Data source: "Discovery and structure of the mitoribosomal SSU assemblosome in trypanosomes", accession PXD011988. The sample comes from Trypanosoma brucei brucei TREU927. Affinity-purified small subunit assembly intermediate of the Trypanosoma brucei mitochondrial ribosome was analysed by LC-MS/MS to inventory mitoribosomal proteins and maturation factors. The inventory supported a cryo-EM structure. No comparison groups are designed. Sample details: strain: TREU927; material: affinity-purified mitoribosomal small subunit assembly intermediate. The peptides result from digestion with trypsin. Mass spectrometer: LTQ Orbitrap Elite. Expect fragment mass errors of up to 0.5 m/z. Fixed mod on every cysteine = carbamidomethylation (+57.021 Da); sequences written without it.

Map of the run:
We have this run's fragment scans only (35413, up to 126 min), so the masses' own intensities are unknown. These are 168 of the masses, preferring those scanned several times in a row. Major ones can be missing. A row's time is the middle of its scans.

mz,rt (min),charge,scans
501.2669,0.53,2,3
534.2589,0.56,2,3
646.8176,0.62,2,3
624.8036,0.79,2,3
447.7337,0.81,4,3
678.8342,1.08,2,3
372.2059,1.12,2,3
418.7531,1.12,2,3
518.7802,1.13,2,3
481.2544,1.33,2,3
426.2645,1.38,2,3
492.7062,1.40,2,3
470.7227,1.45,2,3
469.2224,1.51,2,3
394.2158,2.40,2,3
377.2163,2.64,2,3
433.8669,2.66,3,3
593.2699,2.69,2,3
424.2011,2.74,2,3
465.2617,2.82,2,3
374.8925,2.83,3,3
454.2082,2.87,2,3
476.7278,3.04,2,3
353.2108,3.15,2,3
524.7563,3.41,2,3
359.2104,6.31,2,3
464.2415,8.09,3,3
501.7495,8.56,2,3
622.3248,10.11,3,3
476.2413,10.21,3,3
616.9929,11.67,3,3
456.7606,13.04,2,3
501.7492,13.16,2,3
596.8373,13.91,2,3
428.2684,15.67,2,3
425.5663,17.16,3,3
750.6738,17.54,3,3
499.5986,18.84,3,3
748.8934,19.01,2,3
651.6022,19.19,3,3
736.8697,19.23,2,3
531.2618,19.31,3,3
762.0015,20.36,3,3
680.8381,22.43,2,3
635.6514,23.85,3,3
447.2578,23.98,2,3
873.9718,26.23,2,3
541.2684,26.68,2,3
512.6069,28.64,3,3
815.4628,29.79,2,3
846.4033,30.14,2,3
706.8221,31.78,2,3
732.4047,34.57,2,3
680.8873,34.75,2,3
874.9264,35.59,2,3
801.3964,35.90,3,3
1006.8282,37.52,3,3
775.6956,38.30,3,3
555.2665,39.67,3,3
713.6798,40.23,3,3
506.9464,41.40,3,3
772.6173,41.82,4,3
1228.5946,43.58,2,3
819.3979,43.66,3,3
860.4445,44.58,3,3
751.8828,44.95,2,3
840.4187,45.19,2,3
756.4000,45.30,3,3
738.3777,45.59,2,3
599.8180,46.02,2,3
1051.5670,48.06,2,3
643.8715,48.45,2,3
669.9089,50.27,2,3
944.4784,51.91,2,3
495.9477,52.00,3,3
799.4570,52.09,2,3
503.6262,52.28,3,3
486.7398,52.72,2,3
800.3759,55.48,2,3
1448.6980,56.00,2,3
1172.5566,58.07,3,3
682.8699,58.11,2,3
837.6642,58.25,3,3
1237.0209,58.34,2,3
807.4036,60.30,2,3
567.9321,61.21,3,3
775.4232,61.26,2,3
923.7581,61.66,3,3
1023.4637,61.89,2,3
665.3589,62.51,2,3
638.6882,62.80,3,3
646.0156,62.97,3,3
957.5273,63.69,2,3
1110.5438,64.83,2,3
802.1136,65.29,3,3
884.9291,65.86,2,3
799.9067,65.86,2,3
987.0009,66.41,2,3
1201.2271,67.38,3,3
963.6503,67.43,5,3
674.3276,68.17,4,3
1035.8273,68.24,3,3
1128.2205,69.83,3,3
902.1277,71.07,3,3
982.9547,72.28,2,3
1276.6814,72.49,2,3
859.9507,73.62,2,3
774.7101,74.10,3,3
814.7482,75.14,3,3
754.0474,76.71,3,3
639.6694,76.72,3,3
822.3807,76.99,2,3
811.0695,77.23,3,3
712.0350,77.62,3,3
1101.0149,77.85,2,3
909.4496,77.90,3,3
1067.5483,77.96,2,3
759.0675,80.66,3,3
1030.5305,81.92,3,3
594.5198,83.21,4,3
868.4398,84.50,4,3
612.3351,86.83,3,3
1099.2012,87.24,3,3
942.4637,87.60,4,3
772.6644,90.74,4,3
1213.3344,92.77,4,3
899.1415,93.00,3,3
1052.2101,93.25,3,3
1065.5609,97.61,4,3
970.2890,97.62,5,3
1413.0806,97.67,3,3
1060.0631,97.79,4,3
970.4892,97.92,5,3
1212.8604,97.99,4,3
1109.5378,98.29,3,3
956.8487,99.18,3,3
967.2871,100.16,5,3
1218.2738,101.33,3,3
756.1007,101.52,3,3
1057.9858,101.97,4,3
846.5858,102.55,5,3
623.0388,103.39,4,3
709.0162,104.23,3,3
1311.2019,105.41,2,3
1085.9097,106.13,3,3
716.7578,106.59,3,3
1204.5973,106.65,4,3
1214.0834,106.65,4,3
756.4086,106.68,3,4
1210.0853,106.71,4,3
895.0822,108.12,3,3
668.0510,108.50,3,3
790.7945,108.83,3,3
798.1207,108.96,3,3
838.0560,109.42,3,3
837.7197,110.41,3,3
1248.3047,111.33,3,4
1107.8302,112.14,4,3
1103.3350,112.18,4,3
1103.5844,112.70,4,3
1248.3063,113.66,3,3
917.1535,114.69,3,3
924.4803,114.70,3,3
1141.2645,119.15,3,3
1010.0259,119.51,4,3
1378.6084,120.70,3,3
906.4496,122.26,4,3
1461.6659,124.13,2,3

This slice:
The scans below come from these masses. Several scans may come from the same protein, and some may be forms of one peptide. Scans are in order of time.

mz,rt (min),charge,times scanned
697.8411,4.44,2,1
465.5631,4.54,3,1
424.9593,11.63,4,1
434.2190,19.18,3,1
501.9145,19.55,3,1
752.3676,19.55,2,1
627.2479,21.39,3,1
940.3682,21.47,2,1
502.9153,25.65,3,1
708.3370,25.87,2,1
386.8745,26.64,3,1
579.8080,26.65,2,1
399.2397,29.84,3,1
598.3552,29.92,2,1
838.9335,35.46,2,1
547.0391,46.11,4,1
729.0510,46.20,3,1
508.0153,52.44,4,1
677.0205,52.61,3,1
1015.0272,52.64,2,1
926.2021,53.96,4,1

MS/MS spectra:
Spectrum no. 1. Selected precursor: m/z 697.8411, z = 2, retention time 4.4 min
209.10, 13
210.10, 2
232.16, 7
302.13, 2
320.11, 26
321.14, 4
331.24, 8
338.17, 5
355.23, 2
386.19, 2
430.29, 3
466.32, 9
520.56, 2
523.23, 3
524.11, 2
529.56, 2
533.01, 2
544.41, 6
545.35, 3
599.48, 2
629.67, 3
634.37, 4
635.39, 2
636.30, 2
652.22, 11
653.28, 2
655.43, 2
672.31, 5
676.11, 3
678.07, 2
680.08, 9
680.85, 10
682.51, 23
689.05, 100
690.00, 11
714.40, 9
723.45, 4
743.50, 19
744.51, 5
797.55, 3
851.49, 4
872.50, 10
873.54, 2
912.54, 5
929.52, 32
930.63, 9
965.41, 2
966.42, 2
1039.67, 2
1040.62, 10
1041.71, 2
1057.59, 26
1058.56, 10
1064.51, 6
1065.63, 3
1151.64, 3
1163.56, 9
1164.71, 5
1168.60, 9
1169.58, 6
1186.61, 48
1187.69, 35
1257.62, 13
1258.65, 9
Peak identities: 232.16 y2, 331.24 y3, 430.29 y4, 544.41 y5, 672.31 y6, 743.50 y7, 872.50 y8, 929.52 y9, 1057.59 y10, 1186.61 y11, 1257.62 y12, 209.10 b2, 338.17 b3, 466.32 b4, 523.23 b5, 652.22 b6, 723.45 b7, 851.49 b8, 965.41 b9, 1064.51 b10, 1163.56 b11, 912.54 y9-NH3, 1039.67 y10-H2O, 1040.62 y10-NH3, 1168.60 y11-H2O, 320.11 b3-H2O, 634.37 b6-H2O, 689.05 p-H2O²⁺, 545.35 y5+i, 653.28 b6+i, 744.51 y7+i, 873.54 y8+i, 930.63 y9+i, 1041.71 y10-NH3+i, 1058.56 y10+i, 1065.63 b10+i, 1164.71 b11+i, 1187.69 y11+i, 1258.65 y12+i
Assignment: HAEQGEAQNVVGR 99%

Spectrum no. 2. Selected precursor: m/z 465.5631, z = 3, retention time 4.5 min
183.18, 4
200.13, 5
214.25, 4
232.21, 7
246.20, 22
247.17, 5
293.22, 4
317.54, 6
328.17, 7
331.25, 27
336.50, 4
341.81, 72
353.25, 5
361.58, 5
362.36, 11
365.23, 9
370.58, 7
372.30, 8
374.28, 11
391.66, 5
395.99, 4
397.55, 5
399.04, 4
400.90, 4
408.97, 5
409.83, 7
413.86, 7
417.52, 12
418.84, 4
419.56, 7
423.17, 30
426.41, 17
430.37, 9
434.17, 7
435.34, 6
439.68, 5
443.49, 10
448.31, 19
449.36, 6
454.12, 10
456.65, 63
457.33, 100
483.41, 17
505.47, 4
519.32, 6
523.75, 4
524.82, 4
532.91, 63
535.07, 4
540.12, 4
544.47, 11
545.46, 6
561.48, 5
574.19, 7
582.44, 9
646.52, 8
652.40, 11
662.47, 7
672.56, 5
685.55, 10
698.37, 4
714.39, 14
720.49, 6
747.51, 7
The same neutral mass as scan 1, at another charge and at about the same time. Shared peaks include that scan's b6, y2, y3, y4, y5 and y6.
Peak identities: 232.21 y2, 331.25 y3, 430.37 y4, 544.47 y5, 672.56 y6, 372.30 y7²⁺, 652.40 b6, 362.36 b7²⁺, 426.41 b8²⁺, 483.41 b9²⁺, 532.91 b10²⁺, 582.44 b11²⁺, 448.31 b4-H2O, 417.52 b8-H2O²⁺
Assignment: HAEQGEAQNVVGR 98%

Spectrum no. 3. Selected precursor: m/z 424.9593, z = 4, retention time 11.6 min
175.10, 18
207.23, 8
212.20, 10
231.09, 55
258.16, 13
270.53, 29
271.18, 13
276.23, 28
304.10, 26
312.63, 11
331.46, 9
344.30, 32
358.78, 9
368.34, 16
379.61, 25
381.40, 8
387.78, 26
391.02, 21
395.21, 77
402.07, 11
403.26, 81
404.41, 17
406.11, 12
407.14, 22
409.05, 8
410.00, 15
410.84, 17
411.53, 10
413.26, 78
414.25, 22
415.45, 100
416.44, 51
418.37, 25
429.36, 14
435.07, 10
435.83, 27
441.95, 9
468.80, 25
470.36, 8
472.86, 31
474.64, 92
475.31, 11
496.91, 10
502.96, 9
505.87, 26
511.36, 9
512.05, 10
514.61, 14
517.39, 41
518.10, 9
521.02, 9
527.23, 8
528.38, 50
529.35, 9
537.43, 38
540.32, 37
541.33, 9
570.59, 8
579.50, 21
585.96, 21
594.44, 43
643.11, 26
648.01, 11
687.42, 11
Peak identities: 175.10 y1, 304.10 y2, 403.26 y3, 540.32 y4, 687.42 y5, 344.30 y5²⁺, 415.45 y7²⁺, 472.86 y8²⁺, 537.43 y9²⁺, 594.44 y10²⁺, 643.11 y11²⁺, 474.64 y12³⁺, 517.39 y13³⁺, 276.23 b2, 413.26 b3, 207.23 b3²⁺, 470.36 b8²⁺, 505.87 b9²⁺, 579.50 b10²⁺, 648.01 b11²⁺, 258.16 b2-H2O, 395.21 b3-H2O, 404.41 y3+i, 414.25 b3+i, 541.33 y4+i
Assignment: FKHPNEDAAFHVER 99%

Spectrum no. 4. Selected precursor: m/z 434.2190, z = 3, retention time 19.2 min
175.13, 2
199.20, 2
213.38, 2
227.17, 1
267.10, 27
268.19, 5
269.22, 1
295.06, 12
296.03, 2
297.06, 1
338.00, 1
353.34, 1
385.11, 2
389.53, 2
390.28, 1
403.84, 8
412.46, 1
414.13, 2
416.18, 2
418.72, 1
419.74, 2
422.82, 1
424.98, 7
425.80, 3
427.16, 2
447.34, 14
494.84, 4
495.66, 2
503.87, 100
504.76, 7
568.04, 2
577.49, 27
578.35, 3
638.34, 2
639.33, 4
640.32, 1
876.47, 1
Peak identities: 175.13 y1, 213.38 y3²⁺, 403.84 y6²⁺, 447.34 y7²⁺, 503.87 y8²⁺, 577.49 y9²⁺, 295.06 b2, 267.10 a2
Assignment: FFLSHEDLHR 99%

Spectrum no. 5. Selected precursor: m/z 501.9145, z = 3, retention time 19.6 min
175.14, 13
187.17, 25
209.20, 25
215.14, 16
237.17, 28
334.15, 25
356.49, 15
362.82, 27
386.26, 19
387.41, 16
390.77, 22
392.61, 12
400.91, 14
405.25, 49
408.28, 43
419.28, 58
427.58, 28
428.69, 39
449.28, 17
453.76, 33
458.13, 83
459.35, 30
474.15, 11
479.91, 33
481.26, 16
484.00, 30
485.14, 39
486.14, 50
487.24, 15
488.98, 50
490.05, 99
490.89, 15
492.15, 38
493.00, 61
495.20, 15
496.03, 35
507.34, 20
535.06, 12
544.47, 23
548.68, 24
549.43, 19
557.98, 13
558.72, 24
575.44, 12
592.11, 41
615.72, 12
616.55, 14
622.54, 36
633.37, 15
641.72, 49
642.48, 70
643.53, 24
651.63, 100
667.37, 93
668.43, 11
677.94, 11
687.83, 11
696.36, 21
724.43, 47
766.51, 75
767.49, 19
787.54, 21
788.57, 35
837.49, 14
Peak identities: 408.28 y4, 507.34 y5, 667.37 y6, 334.15 y6²⁺, 390.77 y7²⁺, 237.17 b2, 449.28 b4, 724.43 b6, 362.82 b6²⁺, 837.49 b7, 419.28 b7²⁺, 548.68 b9²⁺, 209.20 a2, 496.03 p-H2O³⁺, 668.43 y6+i
Assignment: VHVICDLCVSSSK 99%

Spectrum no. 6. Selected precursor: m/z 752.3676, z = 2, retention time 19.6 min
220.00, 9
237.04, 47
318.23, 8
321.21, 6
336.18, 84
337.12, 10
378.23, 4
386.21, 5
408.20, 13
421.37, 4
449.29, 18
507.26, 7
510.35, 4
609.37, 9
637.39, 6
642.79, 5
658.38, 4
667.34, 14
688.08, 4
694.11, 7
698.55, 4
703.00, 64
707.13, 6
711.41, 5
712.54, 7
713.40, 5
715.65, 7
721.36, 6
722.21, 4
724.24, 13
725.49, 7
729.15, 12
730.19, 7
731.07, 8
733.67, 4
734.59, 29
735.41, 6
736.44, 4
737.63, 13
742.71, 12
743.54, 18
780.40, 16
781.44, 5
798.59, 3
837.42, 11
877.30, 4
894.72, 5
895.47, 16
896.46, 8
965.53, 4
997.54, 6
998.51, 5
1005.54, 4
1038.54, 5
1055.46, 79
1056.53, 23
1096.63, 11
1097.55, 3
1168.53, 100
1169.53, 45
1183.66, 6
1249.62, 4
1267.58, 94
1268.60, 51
The same neutral mass as scan 5, in a different charge state and at about the same time. The peaks in common include scan 5's b2, b4, b6, b7, y4, y5 and y6.
Peak identities: 321.21 y3, 408.20 y4, 507.26 y5, 667.34 y6, 780.40 y7, 895.47 y8, 1055.46 y9, 1168.53 y10, 1267.58 y11, 703.00 y12²⁺, 237.04 b2, 336.18 b3, 449.29 b4, 609.37 b5, 724.24 b6, 837.42 b7, 997.54 b8, 1096.63 b9, 1183.66 b10, 1249.62 y11-H2O, 318.23 b3-H2O, 421.37 a4, 743.54 p-H2O²⁺, 781.44 y7+i, 896.46 y8+i, 1056.53 y9+i, 1097.55 b9+i, 1169.53 y10+i, 1268.60 y11+i
Assignment: VHVICDLCVSSSK 99%

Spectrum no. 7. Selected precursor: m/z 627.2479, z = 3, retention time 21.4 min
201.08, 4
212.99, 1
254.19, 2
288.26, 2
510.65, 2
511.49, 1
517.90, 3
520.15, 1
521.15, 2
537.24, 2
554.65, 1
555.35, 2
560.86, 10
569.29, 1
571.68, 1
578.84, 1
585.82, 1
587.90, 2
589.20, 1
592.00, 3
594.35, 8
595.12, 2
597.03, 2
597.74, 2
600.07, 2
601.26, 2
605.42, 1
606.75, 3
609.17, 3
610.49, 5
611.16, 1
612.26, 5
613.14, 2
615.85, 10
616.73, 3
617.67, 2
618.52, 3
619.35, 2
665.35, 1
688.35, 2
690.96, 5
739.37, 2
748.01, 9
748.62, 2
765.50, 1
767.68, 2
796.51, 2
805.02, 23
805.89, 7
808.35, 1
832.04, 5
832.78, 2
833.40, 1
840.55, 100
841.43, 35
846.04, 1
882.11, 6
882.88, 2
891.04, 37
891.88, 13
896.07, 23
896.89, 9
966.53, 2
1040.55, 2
Peak identities: 517.90 y7²⁺, 690.96 y9²⁺, 748.01 y10²⁺, 805.02 y11²⁺, 840.55 y12²⁺, 560.86 y12³⁺, 891.04 y13²⁺, 594.35 y13³⁺, 201.08 b2, 254.19 b3-H2O
Assignment: VTANNCWWCHDCEK 99%

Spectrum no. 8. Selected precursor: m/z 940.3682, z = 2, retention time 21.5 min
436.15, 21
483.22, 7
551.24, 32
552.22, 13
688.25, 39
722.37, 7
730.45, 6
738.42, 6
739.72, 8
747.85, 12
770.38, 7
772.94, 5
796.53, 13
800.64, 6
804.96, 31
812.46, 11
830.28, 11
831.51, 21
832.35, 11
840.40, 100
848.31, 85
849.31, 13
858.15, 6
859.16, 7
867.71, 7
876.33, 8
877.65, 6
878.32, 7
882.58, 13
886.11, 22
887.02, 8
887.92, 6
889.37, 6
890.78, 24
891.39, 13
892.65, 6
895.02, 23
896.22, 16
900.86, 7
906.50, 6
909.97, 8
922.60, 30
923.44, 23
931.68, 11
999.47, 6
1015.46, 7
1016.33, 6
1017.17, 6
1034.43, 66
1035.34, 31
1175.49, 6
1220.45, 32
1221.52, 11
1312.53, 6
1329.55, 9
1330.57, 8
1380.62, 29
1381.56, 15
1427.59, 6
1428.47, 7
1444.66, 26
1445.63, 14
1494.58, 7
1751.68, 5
Same neutral mass as scan 7, in a different charge state and at about the same time. The peaks in common include scan 7's y10²⁺, y11²⁺, y12²⁺ and y13²⁺.
Peak identities: 436.15 y3, 551.24 y4, 688.25 y5, 848.31 y6, 1034.43 y7, 1220.45 y8, 1380.62 y9, 1494.58 y10, 747.85 y10²⁺, 804.96 y11²⁺, 840.40 y12²⁺, 890.78 y13²⁺, 1329.55 b10, 1444.66 b11, 830.28 y6-H2O, 831.51 y12-H2O²⁺, 483.22 b5-NH3, 1015.46 b8-NH3, 1175.49 b9-NH3, 1312.53 b10-NH3, 1427.59 b11-NH3, 931.68 p-H2O²⁺, 552.22 y4+i, 849.31 y6+i, 1035.34 y7+i, 1221.52 y8+i, 1330.57 b10+i, 1381.56 y9+i, 1428.47 b11-NH3+i, 1445.63 b11+i
Assignment: VTANNCWWCHDCEK 99%

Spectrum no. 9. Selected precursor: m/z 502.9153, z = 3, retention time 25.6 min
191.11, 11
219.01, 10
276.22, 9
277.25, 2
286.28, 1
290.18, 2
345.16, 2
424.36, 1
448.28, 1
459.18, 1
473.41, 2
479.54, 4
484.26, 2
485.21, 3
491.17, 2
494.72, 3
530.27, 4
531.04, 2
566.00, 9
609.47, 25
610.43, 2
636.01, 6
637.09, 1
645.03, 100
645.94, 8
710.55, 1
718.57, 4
Peak identities: 494.72 y9²⁺, 530.27 y10²⁺, 566.00 y11²⁺, 609.47 y12²⁺, 645.03 y13²⁺, 718.57 y14²⁺, 479.54 y14³⁺, 219.01 b2, 290.18 b3, 636.01 y13-H2O²⁺, 191.11 a2
Assignment: AFASAAALDGHFNSK 99%

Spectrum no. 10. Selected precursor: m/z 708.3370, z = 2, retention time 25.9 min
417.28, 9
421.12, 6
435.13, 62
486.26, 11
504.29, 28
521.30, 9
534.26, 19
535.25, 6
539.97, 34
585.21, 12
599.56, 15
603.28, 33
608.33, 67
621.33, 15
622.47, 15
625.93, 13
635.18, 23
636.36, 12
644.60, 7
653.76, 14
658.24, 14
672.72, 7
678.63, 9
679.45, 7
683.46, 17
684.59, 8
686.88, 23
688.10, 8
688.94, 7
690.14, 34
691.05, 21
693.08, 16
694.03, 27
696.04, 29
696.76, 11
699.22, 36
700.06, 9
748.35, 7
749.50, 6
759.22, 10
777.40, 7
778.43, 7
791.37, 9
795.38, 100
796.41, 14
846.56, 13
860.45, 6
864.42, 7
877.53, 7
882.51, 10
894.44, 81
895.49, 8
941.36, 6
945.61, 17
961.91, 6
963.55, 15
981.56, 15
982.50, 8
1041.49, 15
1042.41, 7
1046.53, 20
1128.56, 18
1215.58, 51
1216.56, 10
Peak identities: 435.13 y3, 534.26 y4, 795.38 y6, 894.44 y7, 1041.49 y8, 521.30 y8²⁺, 1128.56 y9, 1215.58 y10, 608.33 y10²⁺, 621.33 b6, 882.51 b8, 981.56 b9, 417.28 y3-H2O, 777.40 y6-H2O, 877.53 y7-NH3, 504.29 b5-H2O, 603.28 b6-H2O, 864.42 b8-H2O, 963.55 b9-H2O, 699.22 p-H2O²⁺, 535.25 y4+i, 796.41 y6+i, 895.49 y7+i, 982.50 b9+i, 1042.41 y8+i, 1216.56 y10+i
Assignment: TVSSFVCTVCQK 99%

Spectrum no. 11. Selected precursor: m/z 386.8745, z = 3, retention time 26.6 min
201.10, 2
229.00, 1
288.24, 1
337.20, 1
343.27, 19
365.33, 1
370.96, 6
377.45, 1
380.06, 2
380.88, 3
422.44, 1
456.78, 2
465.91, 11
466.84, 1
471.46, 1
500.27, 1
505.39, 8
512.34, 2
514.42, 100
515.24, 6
Peak identities: 512.34 y4, 465.91 y8²⁺, 514.42 y9²⁺, 343.27 y9³⁺, 456.78 y8-H2O²⁺, 505.39 y9-H2O²⁺
Assignment: MPSALFSHIR 99%

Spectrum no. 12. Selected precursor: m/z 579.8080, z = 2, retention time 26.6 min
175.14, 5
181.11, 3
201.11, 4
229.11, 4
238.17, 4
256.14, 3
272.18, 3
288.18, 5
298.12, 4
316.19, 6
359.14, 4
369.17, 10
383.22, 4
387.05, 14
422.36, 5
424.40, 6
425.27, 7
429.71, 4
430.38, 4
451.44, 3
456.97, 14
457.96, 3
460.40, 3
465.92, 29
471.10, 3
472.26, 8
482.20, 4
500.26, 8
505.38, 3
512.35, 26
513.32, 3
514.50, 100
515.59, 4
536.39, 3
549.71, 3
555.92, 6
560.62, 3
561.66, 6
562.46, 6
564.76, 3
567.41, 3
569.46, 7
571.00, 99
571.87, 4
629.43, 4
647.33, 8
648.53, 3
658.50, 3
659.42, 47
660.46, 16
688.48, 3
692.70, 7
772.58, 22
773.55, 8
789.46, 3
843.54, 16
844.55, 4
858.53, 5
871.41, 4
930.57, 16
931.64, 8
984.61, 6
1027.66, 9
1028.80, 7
Same neutral mass as scan 11, in a different charge state and at about the same time. The peaks in common include scan 11's y4, y8²⁺ and y9²⁺.
Peak identities: 175.14 y1, 425.27 y3, 512.35 y4, 659.42 y5, 772.58 y6, 843.54 y7, 930.57 y8, 465.92 y8²⁺, 1027.66 y9, 514.50 y9²⁺, 229.11 b2, 316.19 b3, 500.26 b5, 647.33 b6, 871.41 b8, 984.61 b9, 456.97 y8-H2O²⁺, 298.12 b3-H2O, 369.17 b4-H2O, 482.20 b5-H2O, 629.43 b6-H2O, 201.11 a2, 359.14 a4, 472.26 a5, 387.05 y6²⁺ or b4, 571.00 p-H2O²⁺, 513.32 y4+i, 648.53 b6+i, 660.46 y5+i, 773.55 y6+i, 844.55 y7+i, 931.64 y8+i, 1028.80 y9+i
Assignment: MPSALFSHIR 99%

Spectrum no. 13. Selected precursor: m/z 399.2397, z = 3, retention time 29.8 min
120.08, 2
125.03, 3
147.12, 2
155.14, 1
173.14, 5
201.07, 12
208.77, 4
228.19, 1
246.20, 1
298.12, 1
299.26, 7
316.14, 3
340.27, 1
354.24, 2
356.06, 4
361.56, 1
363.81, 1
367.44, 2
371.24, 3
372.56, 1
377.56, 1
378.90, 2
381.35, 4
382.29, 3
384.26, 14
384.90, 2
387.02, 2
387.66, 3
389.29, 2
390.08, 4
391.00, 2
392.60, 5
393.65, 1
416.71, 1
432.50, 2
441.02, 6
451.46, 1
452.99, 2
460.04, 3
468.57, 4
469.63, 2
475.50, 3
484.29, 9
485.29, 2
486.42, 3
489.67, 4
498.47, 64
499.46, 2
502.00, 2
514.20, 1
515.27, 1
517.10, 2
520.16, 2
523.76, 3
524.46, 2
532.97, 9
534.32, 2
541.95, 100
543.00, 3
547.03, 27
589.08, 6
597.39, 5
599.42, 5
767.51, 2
Peak identities: 484.29 y4, 597.39 y5, 767.51 y7, 384.26 y7²⁺, 441.02 y8²⁺, 498.47 y9²⁺, 541.95 y10²⁺, 201.07 b2, 316.14 b3, 486.42 b5, 599.42 b6, 532.97 y10-H2O²⁺, 173.14 a2, 485.29 y4+i
Assignment: LSDIGLLTHVK 99%

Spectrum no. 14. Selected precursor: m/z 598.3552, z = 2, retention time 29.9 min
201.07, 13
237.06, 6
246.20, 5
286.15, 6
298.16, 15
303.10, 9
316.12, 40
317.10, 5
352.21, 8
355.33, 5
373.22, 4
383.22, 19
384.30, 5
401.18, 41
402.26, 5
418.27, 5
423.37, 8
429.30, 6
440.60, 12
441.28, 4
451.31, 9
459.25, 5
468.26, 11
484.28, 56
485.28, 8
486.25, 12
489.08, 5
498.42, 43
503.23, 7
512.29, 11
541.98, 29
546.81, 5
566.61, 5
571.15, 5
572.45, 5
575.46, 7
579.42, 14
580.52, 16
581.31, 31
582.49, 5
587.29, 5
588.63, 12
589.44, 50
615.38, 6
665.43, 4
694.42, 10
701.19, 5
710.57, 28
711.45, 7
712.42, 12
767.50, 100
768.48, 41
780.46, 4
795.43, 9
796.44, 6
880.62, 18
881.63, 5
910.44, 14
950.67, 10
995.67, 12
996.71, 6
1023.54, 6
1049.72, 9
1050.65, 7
Same neutral mass as scan 13, at another charge and at about the same time. Recurring here: that scan's b2, b3, b5, y4, y7, y9²⁺ and y10²⁺.
Peak identities: 246.20 y2, 383.22 y3, 484.28 y4, 710.57 y6, 767.50 y7, 880.62 y8, 995.67 y9, 498.42 y9²⁺, 541.98 y10²⁺, 201.07 b2, 316.12 b3, 429.30 b4, 486.25 b5, 712.42 b7, 950.67 b9, 1049.72 b10, 579.42 y5-H2O, 298.16 b3-H2O, 468.26 b5-H2O, 581.31 b6-H2O, 694.42 b7-H2O, 795.43 b8-H2O, 401.18 a4, 589.44 p-H2O²⁺, 485.28 y4+i, 582.49 b6-H2O+i, 711.45 y6+i, 768.48 y7+i, 796.44 b8-H2O+i, 881.63 y8+i, 996.71 y9+i, 1050.65 b10+i
Assignment: LSDIGLLTHVK 99%

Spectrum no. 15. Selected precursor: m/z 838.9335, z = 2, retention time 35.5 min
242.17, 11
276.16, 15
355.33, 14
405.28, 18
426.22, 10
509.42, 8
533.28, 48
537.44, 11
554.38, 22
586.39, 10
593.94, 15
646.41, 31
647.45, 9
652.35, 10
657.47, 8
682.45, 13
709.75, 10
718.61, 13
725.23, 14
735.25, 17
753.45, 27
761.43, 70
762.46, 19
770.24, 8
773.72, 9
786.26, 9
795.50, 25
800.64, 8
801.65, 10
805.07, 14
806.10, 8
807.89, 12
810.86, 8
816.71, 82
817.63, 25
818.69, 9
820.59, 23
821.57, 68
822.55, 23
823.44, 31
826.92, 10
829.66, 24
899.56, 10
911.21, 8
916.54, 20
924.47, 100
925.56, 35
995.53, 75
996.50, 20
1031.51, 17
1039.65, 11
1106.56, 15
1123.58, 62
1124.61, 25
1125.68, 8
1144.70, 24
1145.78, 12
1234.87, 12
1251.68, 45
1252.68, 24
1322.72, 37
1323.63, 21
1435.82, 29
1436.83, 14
Peak identities: 276.16 y2, 405.28 y3, 533.28 y4, 646.41 y5, 761.43 y6, 924.47 y7, 995.53 y8, 1123.58 y9, 1251.68 y10, 1322.72 y11, 1435.82 y12, 718.61 y12²⁺, 242.17 b2, 355.33 b3, 426.22 b4, 554.38 b5, 682.45 b6, 753.45 b7, 916.54 b8, 1031.51 b9, 1144.70 b10, 1106.56 y9-NH3, 537.44 b5-NH3, 899.56 b8-NH3, 647.45 y5+i, 762.46 y6+i, 925.56 y7+i, 996.50 y8+i, 1124.61 y9+i, 1145.78 b10+i, 1252.68 y10+i, 1323.63 y11+i, 1436.83 y12+i
Assignment: LQLAQQAYDIQETR 99%

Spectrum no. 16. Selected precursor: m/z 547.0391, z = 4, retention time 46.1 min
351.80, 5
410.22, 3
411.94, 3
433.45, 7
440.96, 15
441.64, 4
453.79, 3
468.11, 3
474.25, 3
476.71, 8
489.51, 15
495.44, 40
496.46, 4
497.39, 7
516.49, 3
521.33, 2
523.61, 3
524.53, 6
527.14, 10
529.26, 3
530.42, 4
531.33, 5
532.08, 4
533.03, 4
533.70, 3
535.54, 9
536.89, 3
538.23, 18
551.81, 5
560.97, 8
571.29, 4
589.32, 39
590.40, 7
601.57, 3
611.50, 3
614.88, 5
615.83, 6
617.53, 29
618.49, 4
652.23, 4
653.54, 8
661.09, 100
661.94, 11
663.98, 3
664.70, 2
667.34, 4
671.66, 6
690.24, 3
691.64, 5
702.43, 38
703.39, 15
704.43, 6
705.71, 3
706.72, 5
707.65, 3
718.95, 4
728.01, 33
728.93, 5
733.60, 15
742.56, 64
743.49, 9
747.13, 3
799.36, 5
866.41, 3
Peak identities: 560.97 y9²⁺, 617.53 y10²⁺, 661.09 y11²⁺, 440.96 y11³⁺, 742.56 y12²⁺, 495.44 y12³⁺, 474.25 b4, 589.32 b5, 702.43 b6, 476.71 b8²⁺, 733.60 y12-H2O²⁺, 590.40 b5+i, 703.39 b6+i
Assignment: RVFADIYSLEEHLSLQHK 99%

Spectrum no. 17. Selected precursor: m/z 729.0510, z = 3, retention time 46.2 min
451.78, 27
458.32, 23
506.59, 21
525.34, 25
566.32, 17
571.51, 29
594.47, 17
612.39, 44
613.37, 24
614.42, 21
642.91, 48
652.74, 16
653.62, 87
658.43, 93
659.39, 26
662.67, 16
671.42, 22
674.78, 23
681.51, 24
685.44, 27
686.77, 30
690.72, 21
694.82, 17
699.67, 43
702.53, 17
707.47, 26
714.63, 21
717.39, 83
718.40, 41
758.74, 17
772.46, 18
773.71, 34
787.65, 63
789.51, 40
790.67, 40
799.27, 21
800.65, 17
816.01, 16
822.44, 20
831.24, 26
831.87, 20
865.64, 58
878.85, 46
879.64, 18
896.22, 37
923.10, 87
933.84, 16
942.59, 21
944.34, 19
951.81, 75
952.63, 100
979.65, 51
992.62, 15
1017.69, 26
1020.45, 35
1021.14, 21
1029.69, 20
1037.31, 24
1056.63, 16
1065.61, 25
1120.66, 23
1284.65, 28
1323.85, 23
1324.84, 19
Peak identities: 525.34 y4, 612.39 y5, 1120.66 y9, 799.27 y13²⁺, 702.53 b6, 865.64 b7, 952.63 b8, 1065.61 b9, 1323.85 b11, 662.67 b11²⁺, 787.65 b13²⁺, 831.24 b14²⁺, 951.81 b16²⁺, 1020.45 b17²⁺, 594.47 y5-H2O, 707.47 y6-H2O, 685.44 b6-NH3, 653.62 b11-H2O²⁺, 571.51 y14³⁺ or b5-H2O, 613.37 y5+i, 1324.84 b11+i
Assignment: RVFADIYSLEEHLSLQHK 99%

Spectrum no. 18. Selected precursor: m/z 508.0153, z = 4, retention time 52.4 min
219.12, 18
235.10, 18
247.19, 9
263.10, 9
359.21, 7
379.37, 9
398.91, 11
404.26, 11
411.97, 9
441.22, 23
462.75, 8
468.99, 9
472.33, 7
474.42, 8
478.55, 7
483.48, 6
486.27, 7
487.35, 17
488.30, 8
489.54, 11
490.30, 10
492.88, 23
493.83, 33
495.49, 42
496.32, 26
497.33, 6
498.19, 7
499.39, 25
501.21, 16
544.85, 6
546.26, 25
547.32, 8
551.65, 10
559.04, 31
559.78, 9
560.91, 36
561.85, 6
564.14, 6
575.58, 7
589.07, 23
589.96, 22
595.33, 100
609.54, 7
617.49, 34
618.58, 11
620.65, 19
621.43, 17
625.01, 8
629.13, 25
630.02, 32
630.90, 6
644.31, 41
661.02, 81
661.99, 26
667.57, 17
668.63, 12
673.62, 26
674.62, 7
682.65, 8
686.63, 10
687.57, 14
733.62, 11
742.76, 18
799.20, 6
Against scan 16, this peptide measures about 156.10 Da lighter. Recurring here: scan 16's y9²⁺, y10²⁺, y11²⁺, y12²⁺ and y12³⁺. Shifted by that mass: that scan's b6 to 546.26 (b5 here).
Peak identities: 560.91 y9²⁺, 617.49 y10²⁺, 661.02 y11²⁺, 742.76 y12²⁺, 495.49 y12³⁺, 799.20 y13²⁺, 644.31 y16³⁺, 247.19 b2, 546.26 b5, 219.12 a2, 595.33 y15³⁺ or y5-NH3, 547.32 b5+i
Assignment: VFADIYSLEEHLSLQHK 99%

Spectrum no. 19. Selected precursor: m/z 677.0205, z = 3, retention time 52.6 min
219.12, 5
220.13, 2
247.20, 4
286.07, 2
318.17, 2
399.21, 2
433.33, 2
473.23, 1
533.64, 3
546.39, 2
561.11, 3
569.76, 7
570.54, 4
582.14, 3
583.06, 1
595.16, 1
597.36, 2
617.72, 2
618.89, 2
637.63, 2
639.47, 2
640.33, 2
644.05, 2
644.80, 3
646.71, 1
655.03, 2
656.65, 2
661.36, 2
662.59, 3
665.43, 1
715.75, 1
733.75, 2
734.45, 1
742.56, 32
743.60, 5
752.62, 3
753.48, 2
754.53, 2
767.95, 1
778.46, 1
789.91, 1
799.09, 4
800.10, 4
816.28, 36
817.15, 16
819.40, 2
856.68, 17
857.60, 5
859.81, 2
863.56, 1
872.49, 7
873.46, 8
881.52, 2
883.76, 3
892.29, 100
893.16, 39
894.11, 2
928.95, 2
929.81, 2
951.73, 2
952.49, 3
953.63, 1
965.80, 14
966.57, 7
The same neutral mass as scan 18, at another charge and at about the same time. Recurring here: that scan's b2, y12²⁺ and y13²⁺.
Peak identities: 742.56 y12²⁺, 799.09 y13²⁺, 856.68 y14²⁺, 892.29 y15²⁺, 965.80 y16²⁺, 247.20 b2, 433.33 b4, 873.46 b15²⁺, 219.12 a2
Assignment: VFADIYSLEEHLSLQHK 99%

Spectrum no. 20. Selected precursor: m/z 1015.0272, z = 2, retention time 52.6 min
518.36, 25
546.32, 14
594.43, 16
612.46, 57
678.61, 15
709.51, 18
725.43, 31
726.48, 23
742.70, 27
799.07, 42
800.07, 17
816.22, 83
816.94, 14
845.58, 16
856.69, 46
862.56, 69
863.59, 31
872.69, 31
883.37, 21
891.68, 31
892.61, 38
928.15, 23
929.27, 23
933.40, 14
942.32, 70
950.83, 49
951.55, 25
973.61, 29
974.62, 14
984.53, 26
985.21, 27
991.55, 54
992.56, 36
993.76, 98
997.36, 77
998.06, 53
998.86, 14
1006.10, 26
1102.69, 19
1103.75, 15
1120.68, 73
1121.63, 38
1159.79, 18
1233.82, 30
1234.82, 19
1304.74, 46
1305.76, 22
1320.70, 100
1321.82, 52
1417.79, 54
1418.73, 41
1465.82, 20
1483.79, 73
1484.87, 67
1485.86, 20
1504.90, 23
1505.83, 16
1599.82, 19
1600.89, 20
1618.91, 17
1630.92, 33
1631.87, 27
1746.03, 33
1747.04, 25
The same neutral mass as scan 19, in a different charge state and at about the same time. Shared peaks include scan 19's y12²⁺, y13²⁺ and y14²⁺.
Peak identities: 612.46 y5, 725.43 y6, 862.56 y7, 991.55 y8, 1120.68 y9, 1233.82 y10, 1320.70 y11, 1483.79 y12, 742.70 y12²⁺, 799.07 y13²⁺, 856.69 y14²⁺, 546.32 b5, 709.51 b6, 1304.74 b11, 1417.79 b12, 1504.90 b13, 1746.03 b15, 594.43 y5-H2O, 845.58 y7-NH3, 973.61 y8-H2O, 1102.69 y9-H2O, 1465.82 y12-H2O, 1599.82 b14-H2O, 518.36 a5, 1006.10 p-H2O²⁺, 863.59 y7+i, 992.56 y8+i, 1103.75 y9-H2O+i, 1121.63 y9+i, 1234.82 y10+i, 1305.76 b11+i, 1321.82 y11+i, 1418.73 b12+i, 1484.87 y12+i, 1505.83 b13+i, 1600.89 b14-H2O+i, 1747.04 b15+i
Assignment: VFADIYSLEEHLSLQHK 99%

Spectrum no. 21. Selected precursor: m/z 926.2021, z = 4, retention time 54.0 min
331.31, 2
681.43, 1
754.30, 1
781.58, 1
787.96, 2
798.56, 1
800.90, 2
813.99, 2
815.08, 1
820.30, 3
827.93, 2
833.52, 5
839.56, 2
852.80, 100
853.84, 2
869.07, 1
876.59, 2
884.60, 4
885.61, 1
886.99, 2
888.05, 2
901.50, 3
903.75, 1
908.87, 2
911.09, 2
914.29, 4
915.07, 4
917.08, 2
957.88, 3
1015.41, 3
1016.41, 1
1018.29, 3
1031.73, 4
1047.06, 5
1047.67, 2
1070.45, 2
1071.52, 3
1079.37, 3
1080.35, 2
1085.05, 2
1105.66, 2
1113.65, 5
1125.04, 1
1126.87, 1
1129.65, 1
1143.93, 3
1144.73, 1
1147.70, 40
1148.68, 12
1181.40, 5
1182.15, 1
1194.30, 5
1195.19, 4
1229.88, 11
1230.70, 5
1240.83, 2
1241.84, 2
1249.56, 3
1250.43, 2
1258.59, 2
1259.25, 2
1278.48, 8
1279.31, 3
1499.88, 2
Peak identities: no ion series assigned
Assignment: unknown

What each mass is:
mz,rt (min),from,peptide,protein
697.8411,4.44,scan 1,HAEQGEAQNVVGR,H2F1
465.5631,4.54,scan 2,HAEQGEAQNVVGR,H2F1
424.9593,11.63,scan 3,FKHPNEDAAFHVER,H2F1
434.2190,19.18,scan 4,FFLSHEDLHR,H2F1
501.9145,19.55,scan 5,VHVICDLCVSSSK,H2F1
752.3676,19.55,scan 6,VHVICDLCVSSSK,H2F1
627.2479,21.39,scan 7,VTANNCWWCHDCEK,H2F1
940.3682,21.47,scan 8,VTANNCWWCHDCEK,H2F1
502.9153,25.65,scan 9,AFASAAALDGHFNSK,H2F1
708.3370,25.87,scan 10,TVSSFVCTVCQK,H2F1
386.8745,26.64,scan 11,MPSALFSHIR,H2F1
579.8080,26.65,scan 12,MPSALFSHIR,H2F1
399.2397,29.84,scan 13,LSDIGLLTHVK,H2F1
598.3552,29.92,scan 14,LSDIGLLTHVK,H2F1
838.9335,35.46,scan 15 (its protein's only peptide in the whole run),LQLAQQAYDIQETR,Tb04.2L9.400 (rests on one peptide)
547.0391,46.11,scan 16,RVFADIYSLEEHLSLQHK,H2F1
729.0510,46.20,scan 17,RVFADIYSLEEHLSLQHK,H2F1
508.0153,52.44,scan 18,VFADIYSLEEHLSLQHK,H2F1
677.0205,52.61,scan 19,VFADIYSLEEHLSLQHK,H2F1
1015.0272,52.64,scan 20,VFADIYSLEEHLSLQHK,H2F1
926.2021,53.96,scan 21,unknown,-

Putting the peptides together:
- Scans 1, 2, 3, 4, 5, 6, 7, 8, 9, 10, 11, 12, 13, 14, 16, 17, 18, 19 and 20: 11 peptides of REH2-associated factor 1 (H2F1, Q585P3). These scans cover residues 284-296, 300-323, 330-383, 413-430, 434-444 and 451-460 of its 524 residues.